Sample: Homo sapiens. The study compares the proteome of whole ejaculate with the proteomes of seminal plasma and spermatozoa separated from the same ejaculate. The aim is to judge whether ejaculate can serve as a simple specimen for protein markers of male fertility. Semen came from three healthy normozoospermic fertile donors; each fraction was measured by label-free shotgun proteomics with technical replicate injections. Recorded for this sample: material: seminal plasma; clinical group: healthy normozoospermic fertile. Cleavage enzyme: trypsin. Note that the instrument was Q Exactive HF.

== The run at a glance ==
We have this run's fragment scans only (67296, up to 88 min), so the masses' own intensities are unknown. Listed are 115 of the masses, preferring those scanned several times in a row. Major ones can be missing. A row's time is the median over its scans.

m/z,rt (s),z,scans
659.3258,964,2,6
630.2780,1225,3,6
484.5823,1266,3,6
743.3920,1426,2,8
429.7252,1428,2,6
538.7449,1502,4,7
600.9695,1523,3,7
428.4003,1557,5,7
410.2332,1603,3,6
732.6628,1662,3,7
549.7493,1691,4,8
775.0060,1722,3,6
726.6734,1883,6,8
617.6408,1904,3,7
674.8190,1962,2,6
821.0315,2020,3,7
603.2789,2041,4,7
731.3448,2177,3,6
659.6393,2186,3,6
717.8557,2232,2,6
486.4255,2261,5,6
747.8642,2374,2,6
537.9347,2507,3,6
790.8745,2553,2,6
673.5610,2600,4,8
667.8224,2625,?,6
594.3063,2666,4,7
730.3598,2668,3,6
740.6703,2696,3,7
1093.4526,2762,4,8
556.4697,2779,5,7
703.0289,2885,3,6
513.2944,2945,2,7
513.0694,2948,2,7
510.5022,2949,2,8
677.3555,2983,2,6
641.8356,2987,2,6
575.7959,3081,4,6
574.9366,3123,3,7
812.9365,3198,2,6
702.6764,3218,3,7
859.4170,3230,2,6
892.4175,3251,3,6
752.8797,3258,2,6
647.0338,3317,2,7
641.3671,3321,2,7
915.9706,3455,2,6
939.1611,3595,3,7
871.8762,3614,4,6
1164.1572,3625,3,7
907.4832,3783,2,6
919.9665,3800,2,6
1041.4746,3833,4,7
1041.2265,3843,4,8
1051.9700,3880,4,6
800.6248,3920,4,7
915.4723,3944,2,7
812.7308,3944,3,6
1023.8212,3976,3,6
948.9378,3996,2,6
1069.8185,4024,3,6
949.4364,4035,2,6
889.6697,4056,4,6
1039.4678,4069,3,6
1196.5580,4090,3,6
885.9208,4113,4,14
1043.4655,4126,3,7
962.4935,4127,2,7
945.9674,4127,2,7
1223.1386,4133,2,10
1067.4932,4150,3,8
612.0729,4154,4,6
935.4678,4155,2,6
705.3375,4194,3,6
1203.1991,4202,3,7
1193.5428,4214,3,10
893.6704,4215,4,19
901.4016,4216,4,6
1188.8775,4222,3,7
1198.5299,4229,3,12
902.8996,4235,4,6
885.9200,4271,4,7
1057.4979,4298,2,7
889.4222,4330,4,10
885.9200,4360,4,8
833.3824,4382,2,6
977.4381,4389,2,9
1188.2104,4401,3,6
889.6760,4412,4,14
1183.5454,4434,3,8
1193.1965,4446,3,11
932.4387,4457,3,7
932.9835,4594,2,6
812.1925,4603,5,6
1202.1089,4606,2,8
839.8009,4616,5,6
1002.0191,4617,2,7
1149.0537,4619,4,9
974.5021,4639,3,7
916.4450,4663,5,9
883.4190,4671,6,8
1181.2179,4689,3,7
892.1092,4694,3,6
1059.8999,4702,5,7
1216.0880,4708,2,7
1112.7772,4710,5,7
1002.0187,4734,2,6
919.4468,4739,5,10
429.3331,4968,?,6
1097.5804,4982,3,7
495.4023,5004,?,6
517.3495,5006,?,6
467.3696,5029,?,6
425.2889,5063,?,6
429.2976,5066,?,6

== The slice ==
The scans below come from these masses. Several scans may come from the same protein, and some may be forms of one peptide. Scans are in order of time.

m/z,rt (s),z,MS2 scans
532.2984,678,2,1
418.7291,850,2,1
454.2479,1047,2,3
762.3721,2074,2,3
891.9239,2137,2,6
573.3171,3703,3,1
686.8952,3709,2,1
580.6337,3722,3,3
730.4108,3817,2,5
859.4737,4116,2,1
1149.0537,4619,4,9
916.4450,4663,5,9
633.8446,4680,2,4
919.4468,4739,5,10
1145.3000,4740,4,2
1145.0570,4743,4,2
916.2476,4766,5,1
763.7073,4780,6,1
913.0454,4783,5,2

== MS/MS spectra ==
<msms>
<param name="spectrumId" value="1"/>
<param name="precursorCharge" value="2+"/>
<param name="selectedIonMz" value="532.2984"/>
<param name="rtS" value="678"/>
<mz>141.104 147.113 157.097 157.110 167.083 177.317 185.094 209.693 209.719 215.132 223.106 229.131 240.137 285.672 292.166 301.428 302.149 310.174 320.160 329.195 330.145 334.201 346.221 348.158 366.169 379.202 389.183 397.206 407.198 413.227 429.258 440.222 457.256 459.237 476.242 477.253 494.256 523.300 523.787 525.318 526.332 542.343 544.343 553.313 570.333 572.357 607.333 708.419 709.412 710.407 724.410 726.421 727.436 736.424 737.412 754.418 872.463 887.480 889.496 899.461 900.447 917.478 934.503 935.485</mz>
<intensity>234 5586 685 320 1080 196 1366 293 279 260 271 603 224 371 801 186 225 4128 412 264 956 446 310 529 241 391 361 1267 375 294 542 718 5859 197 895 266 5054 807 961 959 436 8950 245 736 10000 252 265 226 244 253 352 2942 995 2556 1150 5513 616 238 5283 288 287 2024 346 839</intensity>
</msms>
Fragment matches: y1 at 147.113 | b4^2 at 229.131 | b5^2 at 285.672 | y2-H2O at 292.166 | y2 at 310.174 | b3 at 329.195 | b6^2 at 334.201 | y3-H2O at 379.202 | y3 at 397.206 | a4 at 429.258 | b4-NH3 at 440.222 | b4 at 457.256 | b8^2 at 459.237 | y4-H2O at 476.242 | y4 at 494.256 | parent-H2O^2 at 523.300 | parent-NH3^2 at 523.787 | b5-NH3 at 553.313 | b5 at 570.333 | y5 at 607.333 | a7 at 726.421 | b7-H2O at 736.424 | b7 at 754.418 | b8-H2O at 899.461 | b8-NH3 at 900.447 | b8 at 917.478
What it could be:
#1 RATQIPSYK, 99%
From: Prostatic acid phosphatase (ACP3, P15309)

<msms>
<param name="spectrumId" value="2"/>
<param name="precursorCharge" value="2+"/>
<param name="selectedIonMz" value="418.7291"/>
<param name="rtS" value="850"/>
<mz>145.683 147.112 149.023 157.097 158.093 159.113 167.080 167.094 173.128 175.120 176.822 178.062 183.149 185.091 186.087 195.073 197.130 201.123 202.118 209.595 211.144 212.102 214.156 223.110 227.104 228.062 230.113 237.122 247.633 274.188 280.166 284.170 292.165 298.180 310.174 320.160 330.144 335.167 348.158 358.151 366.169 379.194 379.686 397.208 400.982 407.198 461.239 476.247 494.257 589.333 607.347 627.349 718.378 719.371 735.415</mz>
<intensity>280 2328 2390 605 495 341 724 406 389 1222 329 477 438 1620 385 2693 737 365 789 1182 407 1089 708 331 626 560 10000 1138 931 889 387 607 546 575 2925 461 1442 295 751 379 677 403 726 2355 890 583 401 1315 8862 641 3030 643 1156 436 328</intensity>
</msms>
Relative to scan 1, the neutral mass is about 227.14 Da lighter. Recurring here: that scan's y1, y2, y3, y4 and y5. Shifted by that mass: that scan's b4 to 230.113 (b2 here).
Fragment matches: y1 at 147.112 | int(PS-CO) at 157.097 | int(PS-H2O) at 167.080 | int(IP-CO) at 183.149 | int(PS) at 185.091 | a2 at 202.118 | int(IP) at 211.144 | b2-H2O at 212.102 | b2 at 230.113 | y4^2 at 247.633 | y2-H2O at 292.165 | y2 at 310.174 | y3-H2O at 379.194 | y3 at 397.208 | int(IPSY) at 461.239 | y4-H2O at 476.247 | y4 at 494.257 | y5-H2O at 589.333 | y5 at 607.347 | y6-NH3 at 718.378 | y6 at 735.415
What it could be:
#1 TQIPSYK, 99%
From: Prostatic acid phosphatase (ACP3, P15309)

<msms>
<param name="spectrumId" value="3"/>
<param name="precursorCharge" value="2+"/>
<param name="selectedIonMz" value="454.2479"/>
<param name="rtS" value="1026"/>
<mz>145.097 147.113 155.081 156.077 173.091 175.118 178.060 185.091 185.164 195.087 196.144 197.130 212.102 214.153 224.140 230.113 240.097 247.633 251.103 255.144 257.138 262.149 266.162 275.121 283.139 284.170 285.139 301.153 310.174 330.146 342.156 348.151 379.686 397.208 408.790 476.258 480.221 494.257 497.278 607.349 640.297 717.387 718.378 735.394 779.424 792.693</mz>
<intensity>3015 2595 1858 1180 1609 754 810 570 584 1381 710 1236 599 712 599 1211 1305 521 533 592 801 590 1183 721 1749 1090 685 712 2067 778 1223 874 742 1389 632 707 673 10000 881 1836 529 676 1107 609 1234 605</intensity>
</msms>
Against scan 2, the neutral mass is about 71.04 Da heavier. Recurring here: scan 2's y1, y2, y3, y4, y4^2 and y5. Moved by the same mass: scan 2's b2 to 301.153 (b3 here).
Fragment matches: a2 at 145.097 | y1 at 147.113 | b2-H2O at 155.081 | b2 at 173.091 | int(PS) at 185.091 | int(TQ-H2O) at 212.102 | int(TQ) at 230.113 | y4^2 at 247.633 | int(SY) at 251.103 | b3-H2O at 283.139 | b3 at 301.153 | y2 at 310.174 | int(PSY-H2O) at 330.146 | int(PSY) at 348.151 | y3 at 397.208 | y4-H2O at 476.258 | y4 at 494.257 | y5 at 607.349 | y6-H2O at 717.387 | y6-NH3 at 718.378 | y6 at 735.394
What it could be:
#1 ATQIPSYK, 99%
From: Prostatic acid phosphatase (ACP3, P15309)

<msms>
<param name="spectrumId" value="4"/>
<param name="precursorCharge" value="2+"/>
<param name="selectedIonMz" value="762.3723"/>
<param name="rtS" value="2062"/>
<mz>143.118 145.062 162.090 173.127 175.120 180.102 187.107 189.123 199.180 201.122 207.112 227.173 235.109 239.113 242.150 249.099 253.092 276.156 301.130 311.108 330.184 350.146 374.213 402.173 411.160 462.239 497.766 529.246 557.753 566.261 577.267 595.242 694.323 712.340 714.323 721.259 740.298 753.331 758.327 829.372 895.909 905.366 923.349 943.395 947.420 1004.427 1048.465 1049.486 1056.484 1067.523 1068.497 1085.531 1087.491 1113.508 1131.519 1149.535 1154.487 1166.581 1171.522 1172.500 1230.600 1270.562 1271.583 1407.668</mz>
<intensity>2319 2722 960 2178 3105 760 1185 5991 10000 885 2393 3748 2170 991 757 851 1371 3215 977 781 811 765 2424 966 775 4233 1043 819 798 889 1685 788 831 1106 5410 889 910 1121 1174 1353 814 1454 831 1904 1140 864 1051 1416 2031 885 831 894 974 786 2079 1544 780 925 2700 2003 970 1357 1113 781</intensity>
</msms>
Fragment matches: y2 at 189.123 | a2 at 199.180 | b2 at 227.173 | y3 at 276.156 | b3 at 374.213 | int(SAHD) at 411.160 | b10-H2O^2 at 566.261 | b8 at 947.420 | b9 at 1048.465 | b10-CH4SO at 1085.531 | b10-H2O at 1131.519 | b10 at 1149.535 | b11-H2O at 1230.600
What it could be:
#1 LIM(ox)YSAHDTTVSGL, 99%
From: Prostatic acid phosphatase (ACP3, P15309)

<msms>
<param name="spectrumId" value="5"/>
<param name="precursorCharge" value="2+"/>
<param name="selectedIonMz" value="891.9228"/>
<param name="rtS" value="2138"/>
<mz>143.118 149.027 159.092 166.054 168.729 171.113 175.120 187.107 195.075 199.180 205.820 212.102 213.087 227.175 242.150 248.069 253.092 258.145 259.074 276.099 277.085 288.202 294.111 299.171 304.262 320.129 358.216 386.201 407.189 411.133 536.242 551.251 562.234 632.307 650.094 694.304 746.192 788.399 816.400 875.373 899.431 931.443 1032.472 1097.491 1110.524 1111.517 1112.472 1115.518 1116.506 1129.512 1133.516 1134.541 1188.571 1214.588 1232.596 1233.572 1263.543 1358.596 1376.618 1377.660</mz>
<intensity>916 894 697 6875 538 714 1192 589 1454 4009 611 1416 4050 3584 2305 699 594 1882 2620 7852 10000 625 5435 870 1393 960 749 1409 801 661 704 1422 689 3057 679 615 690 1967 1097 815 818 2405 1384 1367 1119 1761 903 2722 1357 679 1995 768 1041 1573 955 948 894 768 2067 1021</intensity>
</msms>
Fragment matches: int(GL-CO) at 143.118 | y1 at 166.054 | int(GL) at 171.113 | int(VS) at 187.107 | a2 at 199.180 | b2 at 227.175 | int(LQ) at 242.150 | int(HD) at 253.092 | int(SGL) at 258.145 | y2-H2O at 276.099 | y2-NH3 at 277.085 | y2 at 294.111 | int(GLQ) at 299.171 | b3 at 358.216 | int(SGLQ) at 386.201 | y3 at 407.189 | y5 at 551.251 | y6-H2O at 632.307 | b7 at 816.400 | b8 at 931.443 | b9 at 1032.472 | b10-H2O at 1115.518 | b10 at 1133.516 | b11-H2O at 1214.588 | b11 at 1232.596
What it could be:
#1 LIMYSAHDTTVSGLQM(ox), 99%
From: Prostatic acid phosphatase (ACP3, P15309)

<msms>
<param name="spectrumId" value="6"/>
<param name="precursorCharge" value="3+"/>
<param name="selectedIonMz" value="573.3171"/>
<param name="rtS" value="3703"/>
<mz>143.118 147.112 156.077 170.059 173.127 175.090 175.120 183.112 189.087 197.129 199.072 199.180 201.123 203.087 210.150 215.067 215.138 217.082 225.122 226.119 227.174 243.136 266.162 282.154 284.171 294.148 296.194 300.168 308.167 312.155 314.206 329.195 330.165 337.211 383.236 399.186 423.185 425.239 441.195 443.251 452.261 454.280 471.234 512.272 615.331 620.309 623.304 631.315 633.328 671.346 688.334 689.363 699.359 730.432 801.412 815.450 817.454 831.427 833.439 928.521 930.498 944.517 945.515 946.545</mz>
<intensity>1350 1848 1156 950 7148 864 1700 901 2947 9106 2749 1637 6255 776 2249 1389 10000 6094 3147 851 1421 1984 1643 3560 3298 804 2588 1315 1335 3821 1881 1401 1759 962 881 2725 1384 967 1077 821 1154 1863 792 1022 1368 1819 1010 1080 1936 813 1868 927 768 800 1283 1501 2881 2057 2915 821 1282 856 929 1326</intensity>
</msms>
Fragment matches: y1 at 147.112 | a2 at 215.138 | b2-H2O at 225.122 | b2 at 243.136 | y2-H2O at 282.154 | int(LSL-H2O) at 296.194 | y2 at 300.168 | b3-H2O at 312.155 | int(LSL) at 314.206 | b3 at 330.165 | b4-H2O at 441.195 | int(LSEL) at 443.251 | y4-H2O at 452.261 | y5 at 633.328 | y7-H2O at 815.450 | y7 at 833.439 | y8-H2O at 928.521 | y8 at 946.545
What it could be:
#1 ELSELSLLSLYGIH(ox)K, 50%
From: Prostatic acid phosphatase (ACP3, P15309), if the peptide is right

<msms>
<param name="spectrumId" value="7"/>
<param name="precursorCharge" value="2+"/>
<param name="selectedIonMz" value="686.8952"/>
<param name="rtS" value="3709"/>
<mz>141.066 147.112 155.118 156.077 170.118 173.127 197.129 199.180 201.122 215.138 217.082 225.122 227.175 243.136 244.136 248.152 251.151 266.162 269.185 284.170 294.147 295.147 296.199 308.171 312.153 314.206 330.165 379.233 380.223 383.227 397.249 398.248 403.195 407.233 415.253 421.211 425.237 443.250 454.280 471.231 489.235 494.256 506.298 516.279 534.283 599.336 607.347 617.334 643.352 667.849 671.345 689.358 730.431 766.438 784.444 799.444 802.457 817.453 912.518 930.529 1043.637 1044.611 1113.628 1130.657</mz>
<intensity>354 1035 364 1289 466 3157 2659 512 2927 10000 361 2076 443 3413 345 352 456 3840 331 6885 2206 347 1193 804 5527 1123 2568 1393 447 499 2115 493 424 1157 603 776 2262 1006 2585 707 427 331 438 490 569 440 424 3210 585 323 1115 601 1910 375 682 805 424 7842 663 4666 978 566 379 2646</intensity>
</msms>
Fragment matches: y1 at 147.112 | int(LS-CO) at 173.127 | int(LL-CO) at 199.180 | int(LS) at 201.122 | a2 at 215.138 | b2-H2O at 225.122 | int(LL) at 227.175 | b2 at 243.136 | int(IH) at 251.151 | y2-H2O at 266.162 | y2 at 284.170 | int(GIH) at 308.171 | b3-H2O at 312.153 | int(LSL) at 314.206 | b3 at 330.165 | y3-NH3 at 380.223 | y3 at 397.249 | a4 at 415.253 | b4-H2O at 425.237 | b4 at 443.250 | y4 at 454.280 | int(YGIH) at 471.231 | y5 at 617.334 | y6 at 730.431 | y7-H2O at 799.444 | y7 at 817.453 | y8-H2O at 912.518 | y8 at 930.529 | y9 at 1043.637 | y10-NH3 at 1113.628 | y10 at 1130.657
What it could be:
#1 ELSLLSLYGIHK, 99%
From: Prostatic acid phosphatase (ACP3, P15309)

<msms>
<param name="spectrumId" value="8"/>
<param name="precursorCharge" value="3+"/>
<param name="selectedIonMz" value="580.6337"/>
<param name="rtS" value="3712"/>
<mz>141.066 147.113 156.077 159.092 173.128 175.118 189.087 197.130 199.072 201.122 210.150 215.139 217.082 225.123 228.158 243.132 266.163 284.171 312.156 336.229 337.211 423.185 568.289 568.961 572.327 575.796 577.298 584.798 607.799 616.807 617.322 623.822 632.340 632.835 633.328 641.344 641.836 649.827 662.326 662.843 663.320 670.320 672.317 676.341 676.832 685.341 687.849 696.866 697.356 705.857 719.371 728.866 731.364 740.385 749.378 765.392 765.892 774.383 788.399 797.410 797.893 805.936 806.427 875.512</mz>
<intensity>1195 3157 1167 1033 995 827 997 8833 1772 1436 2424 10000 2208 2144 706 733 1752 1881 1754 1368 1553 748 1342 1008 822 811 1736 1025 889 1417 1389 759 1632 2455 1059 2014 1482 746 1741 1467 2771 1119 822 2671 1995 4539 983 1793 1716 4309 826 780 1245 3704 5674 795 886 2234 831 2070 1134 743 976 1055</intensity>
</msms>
Fragment matches: nothing assigned
What it could be: no reliable match

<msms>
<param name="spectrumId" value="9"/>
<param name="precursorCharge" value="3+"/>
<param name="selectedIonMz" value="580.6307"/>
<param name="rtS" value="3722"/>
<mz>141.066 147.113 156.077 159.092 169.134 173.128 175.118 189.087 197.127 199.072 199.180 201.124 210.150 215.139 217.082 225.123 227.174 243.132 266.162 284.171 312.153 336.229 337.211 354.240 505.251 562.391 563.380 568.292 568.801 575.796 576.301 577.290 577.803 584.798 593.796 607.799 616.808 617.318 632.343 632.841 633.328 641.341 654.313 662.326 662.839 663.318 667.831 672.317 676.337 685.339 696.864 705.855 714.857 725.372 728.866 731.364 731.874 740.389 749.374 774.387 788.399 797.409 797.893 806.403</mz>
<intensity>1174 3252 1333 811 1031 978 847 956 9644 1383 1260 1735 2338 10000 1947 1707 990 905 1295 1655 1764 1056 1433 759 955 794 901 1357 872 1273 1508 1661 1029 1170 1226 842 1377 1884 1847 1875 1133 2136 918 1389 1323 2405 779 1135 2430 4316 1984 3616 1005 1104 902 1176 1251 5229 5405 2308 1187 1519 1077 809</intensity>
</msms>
Fragment matches: nothing assigned
What it could be: no confident match

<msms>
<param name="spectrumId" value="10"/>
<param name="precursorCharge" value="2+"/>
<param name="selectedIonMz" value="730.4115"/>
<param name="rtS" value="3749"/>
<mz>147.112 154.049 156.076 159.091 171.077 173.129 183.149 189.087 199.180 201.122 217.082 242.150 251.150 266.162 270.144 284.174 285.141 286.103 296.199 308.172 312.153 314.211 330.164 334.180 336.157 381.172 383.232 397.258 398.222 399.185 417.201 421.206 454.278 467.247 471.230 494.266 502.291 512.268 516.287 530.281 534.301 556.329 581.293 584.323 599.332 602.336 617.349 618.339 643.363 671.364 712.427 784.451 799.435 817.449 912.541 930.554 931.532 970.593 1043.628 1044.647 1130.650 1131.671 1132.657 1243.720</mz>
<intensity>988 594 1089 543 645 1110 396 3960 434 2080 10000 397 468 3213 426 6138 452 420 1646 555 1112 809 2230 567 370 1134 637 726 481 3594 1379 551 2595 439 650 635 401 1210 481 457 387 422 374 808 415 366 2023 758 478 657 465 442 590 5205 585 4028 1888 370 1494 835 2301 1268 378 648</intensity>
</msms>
Relative to scan 7, this peptide measures about 87.03 Da heavier. Shared peaks include scan 7's y1, y2, y3, y4, y5, y7, y9 and y10. Moved by the same mass: scan 7's b2 to 330.164 (b3 here), b3 to 417.201 (b4 here), b4 to 530.281 (b5 here).
Fragment matches: y1 at 147.112 | int(LS-CO) at 173.129 | a2 at 189.087 | int(LS) at 201.122 | b2 at 217.082 | int(IH) at 251.150 | y2-H2O at 266.162 | y2 at 284.174 | int(GIH) at 308.172 | b3-H2O at 312.153 | b3 at 330.164 | y3 at 397.258 | b4-H2O at 399.185 | b4 at 417.201 | int(SLYG) at 421.206 | y4 at 454.278 | b5-H2O at 512.268 | b5 at 530.281 | y5 at 617.349 | b6 at 643.363 | y7-H2O at 799.435 | y7 at 817.449 | y8-H2O at 912.541 | y8 at 930.554 | y9 at 1043.628 | y10 at 1130.650 | y11 at 1243.720
What it could be:
#1 SELSLLSLYGIHK, 99%
From: Prostatic acid phosphatase (ACP3, P15309)

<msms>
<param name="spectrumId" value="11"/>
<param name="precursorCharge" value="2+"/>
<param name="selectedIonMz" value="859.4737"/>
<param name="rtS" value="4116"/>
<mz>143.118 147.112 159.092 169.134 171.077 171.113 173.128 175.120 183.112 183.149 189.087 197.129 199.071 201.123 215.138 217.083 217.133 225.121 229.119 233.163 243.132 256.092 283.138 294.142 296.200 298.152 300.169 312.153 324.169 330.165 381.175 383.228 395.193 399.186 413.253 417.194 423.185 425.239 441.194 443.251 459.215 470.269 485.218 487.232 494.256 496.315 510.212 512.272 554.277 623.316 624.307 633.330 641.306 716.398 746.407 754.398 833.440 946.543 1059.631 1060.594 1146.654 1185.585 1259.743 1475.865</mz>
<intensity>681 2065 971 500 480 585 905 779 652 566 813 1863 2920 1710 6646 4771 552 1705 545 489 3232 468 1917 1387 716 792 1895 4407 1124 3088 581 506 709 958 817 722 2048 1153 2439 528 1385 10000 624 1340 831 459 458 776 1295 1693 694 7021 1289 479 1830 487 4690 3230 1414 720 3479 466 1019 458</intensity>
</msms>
Against scan 7, this peptide measures about 345.16 Da heavier. The peaks in common include that scan's b2, b3 and y1.
Fragment matches: int(GI-CO) at 143.118 | y1 at 147.112 | int(GI) at 171.113 | int(LS-CO) at 173.128 | int(LS-H2O) at 183.112 | int(SE-CO) at 189.087 | int(SE-H2O) at 199.071 | int(LS) at 201.123 | a2 at 215.138 | int(SE) at 217.083 | b2-H2O at 225.121 | b2 at 243.132 | y2-NH3 at 283.138 | y2 at 300.169 | b3-H2O at 312.153 | int(GIH(ox)) at 324.169 | b3 at 330.165 | y3 at 413.253 | b4-H2O at 441.194 | int(LSEL) at 443.251 | b4 at 459.215 | y4 at 470.269 | int(YGIH(ox)) at 487.232 | b5-H2O at 554.277 | y5 at 633.330 | b6-H2O at 641.306 | y6 at 746.407 | b7-H2O at 754.398 | y7 at 833.440 | y8 at 946.543 | y9 at 1059.631 | y10 at 1146.654 | y11 at 1259.743
What it could be:
#1 ELSELSLLSLYGIH(ox)K, 85%
From: Prostatic acid phosphatase (ACP3, P15309)

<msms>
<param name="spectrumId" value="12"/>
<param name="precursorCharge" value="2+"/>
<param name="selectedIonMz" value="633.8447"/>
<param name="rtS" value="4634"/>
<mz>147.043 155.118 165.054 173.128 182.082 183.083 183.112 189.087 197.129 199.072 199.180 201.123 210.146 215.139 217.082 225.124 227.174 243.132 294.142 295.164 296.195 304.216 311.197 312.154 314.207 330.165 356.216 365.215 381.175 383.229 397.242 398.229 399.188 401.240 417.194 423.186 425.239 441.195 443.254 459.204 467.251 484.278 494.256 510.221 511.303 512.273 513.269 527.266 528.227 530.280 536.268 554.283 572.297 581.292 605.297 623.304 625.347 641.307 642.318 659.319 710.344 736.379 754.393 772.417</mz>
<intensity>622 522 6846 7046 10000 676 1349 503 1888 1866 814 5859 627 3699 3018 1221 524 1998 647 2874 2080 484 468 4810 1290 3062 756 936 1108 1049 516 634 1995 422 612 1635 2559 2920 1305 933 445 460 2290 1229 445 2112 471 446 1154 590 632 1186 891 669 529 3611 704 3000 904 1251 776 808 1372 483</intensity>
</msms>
Against scan 11, the neutral mass is about 451.26 Da lighter. Shared peaks include scan 11's b2, b3 and b4.
Fragment matches: y1 at 182.082 | a2 at 215.139 | b2-H2O at 225.124 | b2 at 243.132 | y2 at 295.164 | int(LSL-H2O) at 296.195 | b3-H2O at 312.154 | int(LSL) at 314.207 | b3 at 330.165 | int(SLLS) at 401.240 | int(SELS) at 417.194 | b4-H2O at 441.195 | b4 at 459.204 | b5-H2O at 554.283 | b5 at 572.297 | b6-H2O at 641.307 | b6 at 659.319 | b7-H2O at 754.393 | b7 at 772.417
What it could be:
#1 ELSELSLLSLY, 99%
From: Prostatic acid phosphatase (ACP3, P15309)

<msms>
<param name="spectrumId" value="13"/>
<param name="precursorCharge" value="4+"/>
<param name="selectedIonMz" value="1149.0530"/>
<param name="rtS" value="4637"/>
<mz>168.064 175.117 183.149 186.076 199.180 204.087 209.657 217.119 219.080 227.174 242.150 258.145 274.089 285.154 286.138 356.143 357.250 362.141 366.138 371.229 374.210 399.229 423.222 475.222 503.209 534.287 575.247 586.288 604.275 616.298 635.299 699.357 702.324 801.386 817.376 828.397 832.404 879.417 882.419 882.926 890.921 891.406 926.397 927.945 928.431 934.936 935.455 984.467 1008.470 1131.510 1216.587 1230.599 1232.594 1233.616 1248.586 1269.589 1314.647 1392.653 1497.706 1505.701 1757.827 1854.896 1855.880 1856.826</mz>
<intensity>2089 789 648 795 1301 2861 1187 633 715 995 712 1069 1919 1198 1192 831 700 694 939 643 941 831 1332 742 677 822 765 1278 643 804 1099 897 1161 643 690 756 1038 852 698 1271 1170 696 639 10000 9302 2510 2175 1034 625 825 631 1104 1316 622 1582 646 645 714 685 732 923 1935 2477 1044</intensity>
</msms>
Fragment matches: a2 at 199.180 | b2 at 227.174 | y2-H2O at 258.145 | int(NGL) at 285.154 | b3 at 374.210 | y3 at 423.222 | y4 at 586.288 | y6 at 828.397 | b7 at 832.404 | y14^2 at 879.417 | b16-NH3^2 at 882.419 | b16-NH3^2 iso1 at 882.926 | b16^2 at 890.921 | y15^2 at 927.945 | y16^2 at 984.467 | b10-H2O at 1131.510 | b11-H2O at 1230.599 | b11 at 1248.586 | b13 at 1392.653 | y12 at 1497.706 | b14 at 1505.701 | y14 at 1757.827 | y15 at 1854.896
What it could be:
#1 LIM(ox)YSAHDTTVSGLQM(ox)ALDVYNGLLPPYASC(cam)HLTELYFEK, 90%
From: Prostatic acid phosphatase (ACP3, P15309)

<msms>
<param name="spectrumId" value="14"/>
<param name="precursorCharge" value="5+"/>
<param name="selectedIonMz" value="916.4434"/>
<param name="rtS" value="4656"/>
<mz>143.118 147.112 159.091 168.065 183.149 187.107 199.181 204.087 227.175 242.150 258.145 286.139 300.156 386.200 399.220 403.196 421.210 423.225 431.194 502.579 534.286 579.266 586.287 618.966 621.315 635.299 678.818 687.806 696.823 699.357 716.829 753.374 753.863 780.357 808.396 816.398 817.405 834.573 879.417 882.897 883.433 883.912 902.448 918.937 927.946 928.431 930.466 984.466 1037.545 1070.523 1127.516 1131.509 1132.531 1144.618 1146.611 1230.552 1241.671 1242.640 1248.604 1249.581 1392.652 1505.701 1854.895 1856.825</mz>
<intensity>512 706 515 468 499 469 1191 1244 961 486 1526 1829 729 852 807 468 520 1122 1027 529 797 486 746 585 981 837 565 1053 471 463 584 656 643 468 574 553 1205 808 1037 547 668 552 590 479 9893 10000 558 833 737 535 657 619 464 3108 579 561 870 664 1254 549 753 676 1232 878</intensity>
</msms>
Relative to scan 13, this peptide measures about 15.00 Da lighter. Recurring here: scan 13's b13, b14, y3, y4, y14^2, y15, y15^2 and y16^2.
Fragment matches: y1 at 147.112 | a2 at 199.181 | b2 at 227.175 | y2-H2O at 258.145 | int(N(deam)GL) at 286.139 | int(ALD) at 300.156 | y3 at 423.225 | int(MALD) at 431.194 | y4 at 586.287 | y15^3 at 618.966 | b13^2 at 696.823 | b14^2 at 753.374 | b15-H2O^2 at 808.396 | b15^2 at 817.405 | y14^2 at 879.417 | b8-CH4SO at 883.433 | y15-H2O^2 at 918.937 | y15^2 at 927.946 | y16^2 at 984.466 | b10-H2O at 1131.509 | b11 at 1248.604 | b23^2 at 1249.581 | b13 at 1392.652 | b14 at 1505.701 | y15 at 1854.895
What it could be:
#1 LIM(ox)YSAHDTTVSGLQMALDVYN(deam)GLLPPYASC(cam)HLTELYFEK, 80%
#2 LIM(ox)YSAHDTTVSGLQMALDVYNGLLPPYASC(cam)HLTELYFEK as its M+1 isotope, 5%
Either deamidation, or the instrument picked a heavier isotope.
From: Prostatic acid phosphatase (ACP3, P15309)

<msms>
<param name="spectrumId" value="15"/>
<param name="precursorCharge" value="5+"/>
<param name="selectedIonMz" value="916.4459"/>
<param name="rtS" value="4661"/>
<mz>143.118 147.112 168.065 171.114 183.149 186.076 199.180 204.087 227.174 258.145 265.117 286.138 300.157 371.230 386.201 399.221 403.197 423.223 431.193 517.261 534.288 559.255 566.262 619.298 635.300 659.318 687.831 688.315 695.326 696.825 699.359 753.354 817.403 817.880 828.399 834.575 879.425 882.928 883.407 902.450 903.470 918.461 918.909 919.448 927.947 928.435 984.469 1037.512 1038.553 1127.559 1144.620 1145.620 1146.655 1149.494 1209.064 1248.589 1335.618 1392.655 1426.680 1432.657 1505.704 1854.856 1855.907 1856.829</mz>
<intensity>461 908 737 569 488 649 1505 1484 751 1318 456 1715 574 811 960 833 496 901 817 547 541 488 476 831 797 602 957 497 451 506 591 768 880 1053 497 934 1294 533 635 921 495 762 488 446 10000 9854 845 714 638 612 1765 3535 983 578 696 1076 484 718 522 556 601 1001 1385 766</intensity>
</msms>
Compared with scan 13, this peptide measures about 14.99 Da lighter. Shared peaks include scan 13's b11, b13, b14, y3, y6, y14^2, y15^2 and y16^2.
Fragment matches: y1 at 147.112 | a2 at 199.180 | b2 at 227.174 | y2-H2O at 258.145 | int(N(deam)GL) at 286.138 | int(ALD) at 300.157 | int(SGLQ) at 386.201 | int(ALDV) at 399.221 | y3 at 423.223 | int(MALD) at 431.193 | b10-H2O^2 at 566.262 | b12-H2O^2 at 659.318 | b13-H2O^2 at 687.831 | b13^2 at 696.825 | y5 at 699.359 | b14^2 at 753.354 | b15^2 at 817.403 | y6 at 828.399 | y14^2 at 879.425 | b16^2 at 882.928 | y15^2 at 927.947 | y16^2 at 984.469 | b11 at 1248.589 | b12 at 1335.618 | b13 at 1392.655 | y11 at 1426.680 | b14 at 1505.704 | y15 at 1854.856
What it could be:
#1 LIM(ox)YSAHDTTVSGLQMALDVYN(deam)GLLPPYASC(cam)HLTELYFEK, 55%
#2 LIM(ox)YSAHDTTVSGLQMALDVYNGLLPPYASC(cam)HLTELYFEK as its M+1 isotope, 25%
#3 LIM(ox)YSAHDTTVSGLQ(deam)MALDVYNGLLPPYASC(cam)HLTELYFEK, 5%
Either deamidation, or the instrument picked a heavier isotope.
From: Prostatic acid phosphatase (ACP3, P15309)

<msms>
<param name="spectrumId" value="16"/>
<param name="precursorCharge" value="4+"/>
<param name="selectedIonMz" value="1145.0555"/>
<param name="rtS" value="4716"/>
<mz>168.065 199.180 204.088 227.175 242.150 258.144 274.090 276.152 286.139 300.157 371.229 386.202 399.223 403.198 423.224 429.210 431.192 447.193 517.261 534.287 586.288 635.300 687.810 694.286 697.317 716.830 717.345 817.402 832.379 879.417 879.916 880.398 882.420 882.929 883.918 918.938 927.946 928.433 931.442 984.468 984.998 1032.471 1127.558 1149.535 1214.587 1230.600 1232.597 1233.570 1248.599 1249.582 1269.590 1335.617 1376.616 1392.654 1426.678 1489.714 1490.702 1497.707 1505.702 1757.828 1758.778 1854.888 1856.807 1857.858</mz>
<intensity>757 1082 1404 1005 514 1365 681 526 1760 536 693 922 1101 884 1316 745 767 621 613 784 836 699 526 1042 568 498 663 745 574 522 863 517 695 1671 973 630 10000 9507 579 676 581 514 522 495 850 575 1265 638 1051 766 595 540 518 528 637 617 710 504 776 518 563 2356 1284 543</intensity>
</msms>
Relative to scan 13, the neutral mass is about 15.99 Da lighter. Recurring here: scan 13's y3, y4, y12, y14, y14^2, y15, y15^2 and y16^2. Moved by the same mass, divided by the ion's charge: scan 13's b16^2 to 882.929.
Fragment matches: a2 at 199.180 | b2 at 227.175 | int(LQ) at 242.150 | y2-H2O at 258.144 | y2 at 276.152 | int(ALD) at 300.157 | int(SGLQ) at 386.202 | int(ALDV) at 399.223 | y3 at 423.224 | y4 at 586.288 | b13-H2O^2 at 687.810 | b15^2 at 817.402 | y14^2 at 879.417 | y14^2 iso1 at 879.916 | b16^2 at 882.929 | y15-H2O^2 at 918.938 | y15^2 at 927.946 | y16^2 at 984.468 | b10 at 1149.535 | b11-H2O at 1230.600 | b11 at 1248.599 | b12 at 1335.617 | b13 at 1392.654 | y11 at 1426.678 | y12 at 1497.707 | y14 at 1757.828 | y15 at 1854.888
What it could be:
#1 LIM(ox)YSAHDTTVSGLQMALDVYNGLLPPYASC(cam)HLTELYFEK, 85%
From: Prostatic acid phosphatase (ACP3, P15309)

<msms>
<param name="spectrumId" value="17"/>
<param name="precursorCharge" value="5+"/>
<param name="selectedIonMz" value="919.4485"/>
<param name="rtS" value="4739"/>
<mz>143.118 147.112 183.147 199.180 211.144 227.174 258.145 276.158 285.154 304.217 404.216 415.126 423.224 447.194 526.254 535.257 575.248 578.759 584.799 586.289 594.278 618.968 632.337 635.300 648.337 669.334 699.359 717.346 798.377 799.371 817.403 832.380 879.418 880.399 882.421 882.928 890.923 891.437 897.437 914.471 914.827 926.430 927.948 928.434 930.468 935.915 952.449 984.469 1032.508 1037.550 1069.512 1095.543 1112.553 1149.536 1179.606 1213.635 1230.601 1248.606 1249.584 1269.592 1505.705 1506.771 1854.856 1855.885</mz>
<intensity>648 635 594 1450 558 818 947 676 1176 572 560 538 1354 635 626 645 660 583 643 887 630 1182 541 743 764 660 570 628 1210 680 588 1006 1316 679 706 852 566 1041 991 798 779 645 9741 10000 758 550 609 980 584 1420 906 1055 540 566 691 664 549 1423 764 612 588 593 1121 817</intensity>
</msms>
Same neutral mass as scan 13, at another charge, but 2 min later. Recurring here: that scan's b14, b16^2, y3, y4, y14^2, y15, y15^2 and y16^2.
Fragment matches: y1 at 147.112 | a2 at 199.180 | int(LP) at 211.144 | b2 at 227.174 | y2-H2O at 258.145 | y2 at 276.158 | int(NGL) at 285.154 | y3 at 423.224 | int(M(ox)ALD) at 447.194 | y4 at 586.289 | y15^3 at 618.968 | y5 at 699.359 | b15^2 at 817.403 | y14^2 at 879.418 | b16^2 at 890.923 | b17^2 at 926.430 | y15^2 at 927.948 | y16^2 at 984.469 | y17-NH3^2 at 1032.508 | b10 at 1149.536 | y9 at 1179.606 | b11-H2O at 1230.601 | b11 at 1248.606 | b14 at 1505.705 | y15 at 1854.856
What it could be:
#1 LIM(ox)YSAHDTTVSGLQM(ox)ALDVYNGLLPPYASC(cam)HLTELYFEK, 90%
From: Prostatic acid phosphatase (ACP3, P15309)

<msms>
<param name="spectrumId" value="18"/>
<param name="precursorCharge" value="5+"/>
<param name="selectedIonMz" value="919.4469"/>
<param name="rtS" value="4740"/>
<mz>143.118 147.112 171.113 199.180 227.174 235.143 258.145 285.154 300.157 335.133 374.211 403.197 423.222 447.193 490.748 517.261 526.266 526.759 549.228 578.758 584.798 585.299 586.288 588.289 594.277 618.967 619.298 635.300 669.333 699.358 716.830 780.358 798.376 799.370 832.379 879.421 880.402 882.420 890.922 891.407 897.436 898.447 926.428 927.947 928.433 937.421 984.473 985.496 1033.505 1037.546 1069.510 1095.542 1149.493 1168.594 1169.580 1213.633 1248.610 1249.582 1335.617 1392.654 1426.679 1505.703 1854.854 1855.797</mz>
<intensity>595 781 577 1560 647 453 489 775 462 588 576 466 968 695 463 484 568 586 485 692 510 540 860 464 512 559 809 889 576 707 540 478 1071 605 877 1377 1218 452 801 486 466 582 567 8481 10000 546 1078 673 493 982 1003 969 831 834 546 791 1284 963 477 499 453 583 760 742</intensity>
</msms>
Same precursor as scan 17 and at about the same time. Shared peaks include scan 17's y3, y4, y5, y14^2, y15, y15^2, y15^3 and y16^2.
Fragment matches: y1 at 147.112 | a2 at 199.180 | b2 at 227.174 | y2-H2O at 258.145 | int(NGL) at 285.154 | int(ALD) at 300.157 | int(YNG) at 335.133 | b3 at 374.211 | y3 at 423.222 | int(M(ox)ALD) at 447.193 | y4 at 586.288 | y15^3 at 618.967 | y15^3 iso1 at 619.298 | y5 at 699.358 | y14^2 at 879.421 | b16-NH3^2 at 882.420 | b16^2 at 890.922 | b17^2 at 926.428 | y15^2 at 927.947 | y16^2 at 984.473 | b11 at 1248.610 | b12 at 1335.617 | b13 at 1392.654 | y11 at 1426.679 | b14 at 1505.703 | y15 at 1854.854
What it could be:
#1 LIM(ox)YSAHDTTVSGLQM(ox)ALDVYNGLLPPYASC(cam)HLTELYFEK, 90%
From: Prostatic acid phosphatase (ACP3, P15309)

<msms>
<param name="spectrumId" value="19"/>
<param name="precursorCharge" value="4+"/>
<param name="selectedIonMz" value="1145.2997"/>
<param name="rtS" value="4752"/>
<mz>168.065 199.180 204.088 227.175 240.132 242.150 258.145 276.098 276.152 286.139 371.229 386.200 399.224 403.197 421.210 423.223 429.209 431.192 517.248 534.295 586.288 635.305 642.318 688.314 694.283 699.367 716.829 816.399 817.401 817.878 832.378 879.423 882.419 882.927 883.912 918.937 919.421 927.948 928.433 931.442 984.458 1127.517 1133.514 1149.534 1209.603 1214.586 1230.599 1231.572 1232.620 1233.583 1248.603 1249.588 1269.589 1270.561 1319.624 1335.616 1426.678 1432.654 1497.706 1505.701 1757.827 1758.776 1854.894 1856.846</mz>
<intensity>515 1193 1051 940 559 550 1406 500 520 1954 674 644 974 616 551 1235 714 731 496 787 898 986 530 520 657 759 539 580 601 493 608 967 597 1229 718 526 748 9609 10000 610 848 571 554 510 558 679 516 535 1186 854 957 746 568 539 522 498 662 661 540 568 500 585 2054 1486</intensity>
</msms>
Against scan 16, this peptide measures about 0.98 Da heavier. The peaks in common include scan 16's y3, y4, y11, y12, y14, y14^2, y15 and y15^2.
Fragment matches: a2 at 199.180 | b2 at 227.175 | int(LQ) at 242.150 | y2-H2O at 258.145 | y2 at 276.152 | int(N(deam)GL) at 286.139 | int(ALDV) at 399.224 | y3 at 423.223 | y4 at 586.288 | y5 at 699.367 | b15^2 at 817.401 | y14^2 at 879.423 | b16^2 at 882.927 | y15-H2O^2 at 918.937 | y15-NH3^2 at 919.421 | y15^2 at 927.948 | b10 at 1149.534 | b11-H2O at 1230.599 | b11 at 1248.603 | b23^2 at 1249.588 | b12 at 1335.616 | y11 at 1426.678 | y12 at 1497.706 | b14 at 1505.701 | y14 at 1757.827 | y15 at 1854.894
What it could be:
#1 LIM(ox)YSAHDTTVSGLQMALDVYN(deam)GLLPPYASC(cam)HLTELYFEK, 60%
#2 LIMYSAHDTTVSGLQM(ox)ALDVYN(deam)GLLPPYASC(cam)HLTELYFEK, 20%
The site of the modification is ambiguous.
From: Prostatic acid phosphatase (ACP3, P15309), if the peptide is right

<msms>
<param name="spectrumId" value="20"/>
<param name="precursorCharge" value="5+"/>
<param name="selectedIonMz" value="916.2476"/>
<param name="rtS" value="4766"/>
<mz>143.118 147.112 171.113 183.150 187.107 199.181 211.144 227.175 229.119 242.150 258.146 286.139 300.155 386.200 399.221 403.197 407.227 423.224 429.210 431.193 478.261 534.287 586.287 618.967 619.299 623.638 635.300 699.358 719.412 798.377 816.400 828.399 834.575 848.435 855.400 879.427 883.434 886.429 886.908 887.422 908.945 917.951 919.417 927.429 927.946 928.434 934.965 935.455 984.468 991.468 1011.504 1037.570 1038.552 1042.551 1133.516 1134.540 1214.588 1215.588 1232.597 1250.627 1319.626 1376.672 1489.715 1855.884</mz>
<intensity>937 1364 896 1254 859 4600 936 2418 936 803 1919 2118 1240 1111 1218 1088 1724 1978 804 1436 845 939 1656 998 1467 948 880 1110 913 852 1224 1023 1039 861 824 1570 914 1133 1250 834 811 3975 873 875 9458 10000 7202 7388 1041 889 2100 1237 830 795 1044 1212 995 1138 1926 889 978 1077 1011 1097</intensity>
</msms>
The same neutral mass as scan 16, at another charge. A modification may sit on another residue here, which would move the fragments between the two sites. Shared peaks include scan 16's b2, y3, y4, y14^2, y15^2 and y16^2.
Fragment matches: y1 at 147.112 | a2 at 199.181 | b2 at 227.175 | y2-H2O at 258.146 | int(ALD) at 300.155 | int(SGLQ) at 386.200 | int(ALDV) at 399.221 | y3 at 423.224 | int(PPYA) at 429.210 | y4 at 586.287 | y15^3 at 618.967 | y15^3 iso1 at 619.299 | y5 at 699.358 | b7 at 816.400 | y6 at 828.399 | y14^2 at 879.427 | y15-NH3^2 at 919.417 | y15^2 at 927.946 | y16^2 at 984.468 | y8 at 1042.551 | b10 at 1133.516 | b11-H2O at 1214.588 | b11-H2O iso1 at 1215.588 | b11 at 1232.597 | b34^3 at 1250.627 | b12 at 1319.626 | b13 at 1376.672 | b14 at 1489.715
What it could be:
#1 LIMYSAHDTTVSGLQM(ox)ALDVYNGLLPPYASC(cam)HLTELYFEK, 90%
From: Prostatic acid phosphatase (ACP3, P15309)

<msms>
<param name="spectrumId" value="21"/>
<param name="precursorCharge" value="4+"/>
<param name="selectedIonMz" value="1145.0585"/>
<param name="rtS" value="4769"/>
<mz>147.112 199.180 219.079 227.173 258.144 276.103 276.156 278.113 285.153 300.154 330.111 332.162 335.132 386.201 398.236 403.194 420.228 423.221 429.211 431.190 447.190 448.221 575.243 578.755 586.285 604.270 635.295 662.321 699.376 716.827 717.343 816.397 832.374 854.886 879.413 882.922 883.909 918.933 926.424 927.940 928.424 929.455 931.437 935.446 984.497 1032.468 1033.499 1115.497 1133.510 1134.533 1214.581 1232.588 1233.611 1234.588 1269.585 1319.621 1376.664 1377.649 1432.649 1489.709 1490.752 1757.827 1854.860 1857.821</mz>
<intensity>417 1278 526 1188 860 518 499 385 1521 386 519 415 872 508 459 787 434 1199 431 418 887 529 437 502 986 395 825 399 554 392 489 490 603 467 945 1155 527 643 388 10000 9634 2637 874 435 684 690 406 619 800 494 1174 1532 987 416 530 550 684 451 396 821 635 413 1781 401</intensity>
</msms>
Same neutral mass as scan 20, at another charge and at about the same time. The peaks in common include scan 20's b12, b13, b14, y1, y3, y4, y14^2 and y15^2.
Fragment matches: y1 at 147.112 | a2 at 199.180 | int(M(ox)A) at 219.079 | b2 at 227.173 | y2-H2O at 258.144 | y2 at 276.156 | int(YN) at 278.113 | int(NGL) at 285.153 | int(ALD) at 300.154 | int(M(ox)AL) at 332.162 | int(YNG) at 335.132 | int(SGLQ) at 386.201 | int(NGLL) at 398.236 | y3 at 423.221 | int(PPYA) at 429.211 | int(M(ox)ALD) at 447.190 | y4 at 586.285 | y5 at 699.376 | b7 at 816.397 | y14^2 at 879.413 | b16^2 at 882.922 | y15-H2O^2 at 918.933 | y15^2 at 927.940 | y7 at 929.455 | b8 at 931.437 | y16^2 at 984.497 | b9 at 1032.468 | b10-H2O at 1115.497 | b10 at 1133.510 | b11-H2O at 1214.581 | b11 at 1232.588 | b12 at 1319.621 | b13 at 1376.664 | b14 at 1489.709 | y14 at 1757.827 | y15 at 1854.860
What it could be:
#1 LIMYSAHDTTVSGLQM(ox)ALDVYNGLLPPYASC(cam)HLTELYFEK, 90%
From: Prostatic acid phosphatase (ACP3, P15309)

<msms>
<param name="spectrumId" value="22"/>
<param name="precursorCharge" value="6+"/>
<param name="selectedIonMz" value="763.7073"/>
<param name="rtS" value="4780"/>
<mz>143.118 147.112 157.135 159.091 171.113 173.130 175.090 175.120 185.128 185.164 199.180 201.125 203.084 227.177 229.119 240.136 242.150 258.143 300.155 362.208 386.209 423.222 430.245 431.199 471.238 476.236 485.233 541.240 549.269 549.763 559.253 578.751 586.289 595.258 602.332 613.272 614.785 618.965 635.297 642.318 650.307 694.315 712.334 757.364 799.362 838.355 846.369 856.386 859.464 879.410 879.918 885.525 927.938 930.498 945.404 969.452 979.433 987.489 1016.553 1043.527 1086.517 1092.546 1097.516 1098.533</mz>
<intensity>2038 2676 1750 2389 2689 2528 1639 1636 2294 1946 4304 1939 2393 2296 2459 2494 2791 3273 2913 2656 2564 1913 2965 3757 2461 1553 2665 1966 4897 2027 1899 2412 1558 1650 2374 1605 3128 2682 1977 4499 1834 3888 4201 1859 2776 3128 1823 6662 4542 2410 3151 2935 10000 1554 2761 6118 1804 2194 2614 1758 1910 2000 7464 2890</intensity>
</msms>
Fragment matches: y1 at 147.112 | a2 at 199.180 | b2 at 227.177 | y2-H2O at 258.143 | y3 at 423.222 | y11^3 at 476.236 | y4 at 586.289 | y15^3 at 618.965 | y14^2 at 879.410 | y14^2 iso1 at 879.918 | y15^2 at 927.938 | y25^3 at 987.489
What it could be:
#1 LIMYSAHDTTVSGLQM(ox)ALDVYNGLLPPYASC(cam)HLTELYFEK, 40%
#2 LIM(ox)YSAHDTTVSGLQMALDVYNGLLPPYASC(cam)HLTELYFEK, 20%
The site of the modification is ambiguous.
From: Prostatic acid phosphatase (ACP3, P15309), if the peptide is right

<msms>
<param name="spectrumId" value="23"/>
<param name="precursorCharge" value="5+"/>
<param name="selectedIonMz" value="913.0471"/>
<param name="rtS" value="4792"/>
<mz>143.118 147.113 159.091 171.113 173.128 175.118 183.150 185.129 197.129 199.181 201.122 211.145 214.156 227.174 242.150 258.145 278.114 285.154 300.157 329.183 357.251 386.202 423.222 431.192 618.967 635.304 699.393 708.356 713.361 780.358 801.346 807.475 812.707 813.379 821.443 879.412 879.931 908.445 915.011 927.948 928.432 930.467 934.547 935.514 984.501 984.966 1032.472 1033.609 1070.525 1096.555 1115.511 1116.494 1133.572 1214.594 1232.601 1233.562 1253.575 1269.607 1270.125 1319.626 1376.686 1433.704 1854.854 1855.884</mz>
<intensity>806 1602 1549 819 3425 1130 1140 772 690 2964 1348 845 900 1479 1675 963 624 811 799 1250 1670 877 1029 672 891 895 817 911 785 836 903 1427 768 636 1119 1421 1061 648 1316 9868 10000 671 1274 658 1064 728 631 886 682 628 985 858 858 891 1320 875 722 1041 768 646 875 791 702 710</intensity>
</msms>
Against scan 16, this peptide measures about 15.99 Da lighter. The peaks in common include scan 16's b2, y3, y14^2, y15 and y15^2. Moved by the same mass: scan 16's b11 to 1232.601, b12 to 1319.626.
Fragment matches: y1 at 147.113 | a2 at 199.181 | b2 at 227.174 | y2-H2O at 258.145 | int(NGL) at 285.154 | int(ALD) at 300.157 | int(SGLQ) at 386.202 | y3 at 423.222 | int(MALD) at 431.192 | y15^3 at 618.967 | y18^3 at 713.361 | y14^2 at 879.412 | y15^2 at 927.948 | y16^2 at 984.501 | b9 at 1032.472 | b10-H2O at 1115.511 | b11-H2O at 1214.594 | b11 at 1232.601 | b12 at 1319.626 | y15 at 1854.854
What it could be:
#1 LIMYSAHDTTVSGLQMALDVYNGLLPPYASC(cam)HLTELYFEK, 90%
From: Prostatic acid phosphatase (ACP3, P15309)

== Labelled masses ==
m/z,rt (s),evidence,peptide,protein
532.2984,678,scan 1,RATQIPSYK,ACP3
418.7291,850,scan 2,TQIPSYK,ACP3
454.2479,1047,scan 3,ATQIPSYK,ACP3
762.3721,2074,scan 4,LIM(ox)YSAHDTTVSGL,ACP3
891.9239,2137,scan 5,LIMYSAHDTTVSGLQM(ox),ACP3
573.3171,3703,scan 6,ELSELSLLSLYGIH(ox)K (uncertain),"ACP3, if the peptide is right"
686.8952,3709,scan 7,ELSLLSLYGIHK,ACP3
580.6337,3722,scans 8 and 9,not assigned,-
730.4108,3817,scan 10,SELSLLSLYGIHK,ACP3
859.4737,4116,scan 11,ELSELSLLSLYGIH(ox)K,ACP3
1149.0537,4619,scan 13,LIM(ox)YSAHDTTVSGLQM(ox)ALDVYNGLLPPYASC(cam)HLTELYFEK,ACP3
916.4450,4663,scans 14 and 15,LIM(ox)YSAHDTTVSGLQMALDVYN(deam)GLLPPYASC(cam)HLTELYFEK (uncertain),ACP3
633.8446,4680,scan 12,ELSELSLLSLY,ACP3
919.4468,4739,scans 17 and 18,LIM(ox)YSAHDTTVSGLQM(ox)ALDVYNGLLPPYASC(cam)HLTELYFEK,ACP3
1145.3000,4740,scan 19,LIM(ox)YSAHDTTVSGLQMALDVYN(deam)GLLPPYASC(cam)HLTELYFEK (uncertain),"ACP3, if the peptide is right"
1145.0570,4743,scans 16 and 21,LIMYSAHDTTVSGLQM(ox)ALDVYNGLLPPYASC(cam)HLTELYFEK,ACP3
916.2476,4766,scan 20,LIMYSAHDTTVSGLQM(ox)ALDVYNGLLPPYASC(cam)HLTELYFEK,ACP3
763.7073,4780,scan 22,LIMYSAHDTTVSGLQM(ox)ALDVYNGLLPPYASC(cam)HLTELYFEK (only a guess),"ACP3, if the peptide is right"
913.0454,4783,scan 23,LIMYSAHDTTVSGLQMALDVYNGLLPPYASC(cam)HLTELYFEK,ACP3

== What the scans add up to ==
- Scans 1, 2, 3, 4, 5, 7, 10, 11, 12, 13, 14, 15, 16, 17, 18, 20, 21 and 23: 10 peptides of Prostatic acid phosphatase (ACP3, P15309). These scans cover residues 237-251, 273-281 and 283-322 of its 386 residues. Scans 6, 19 and 22 may belong here too.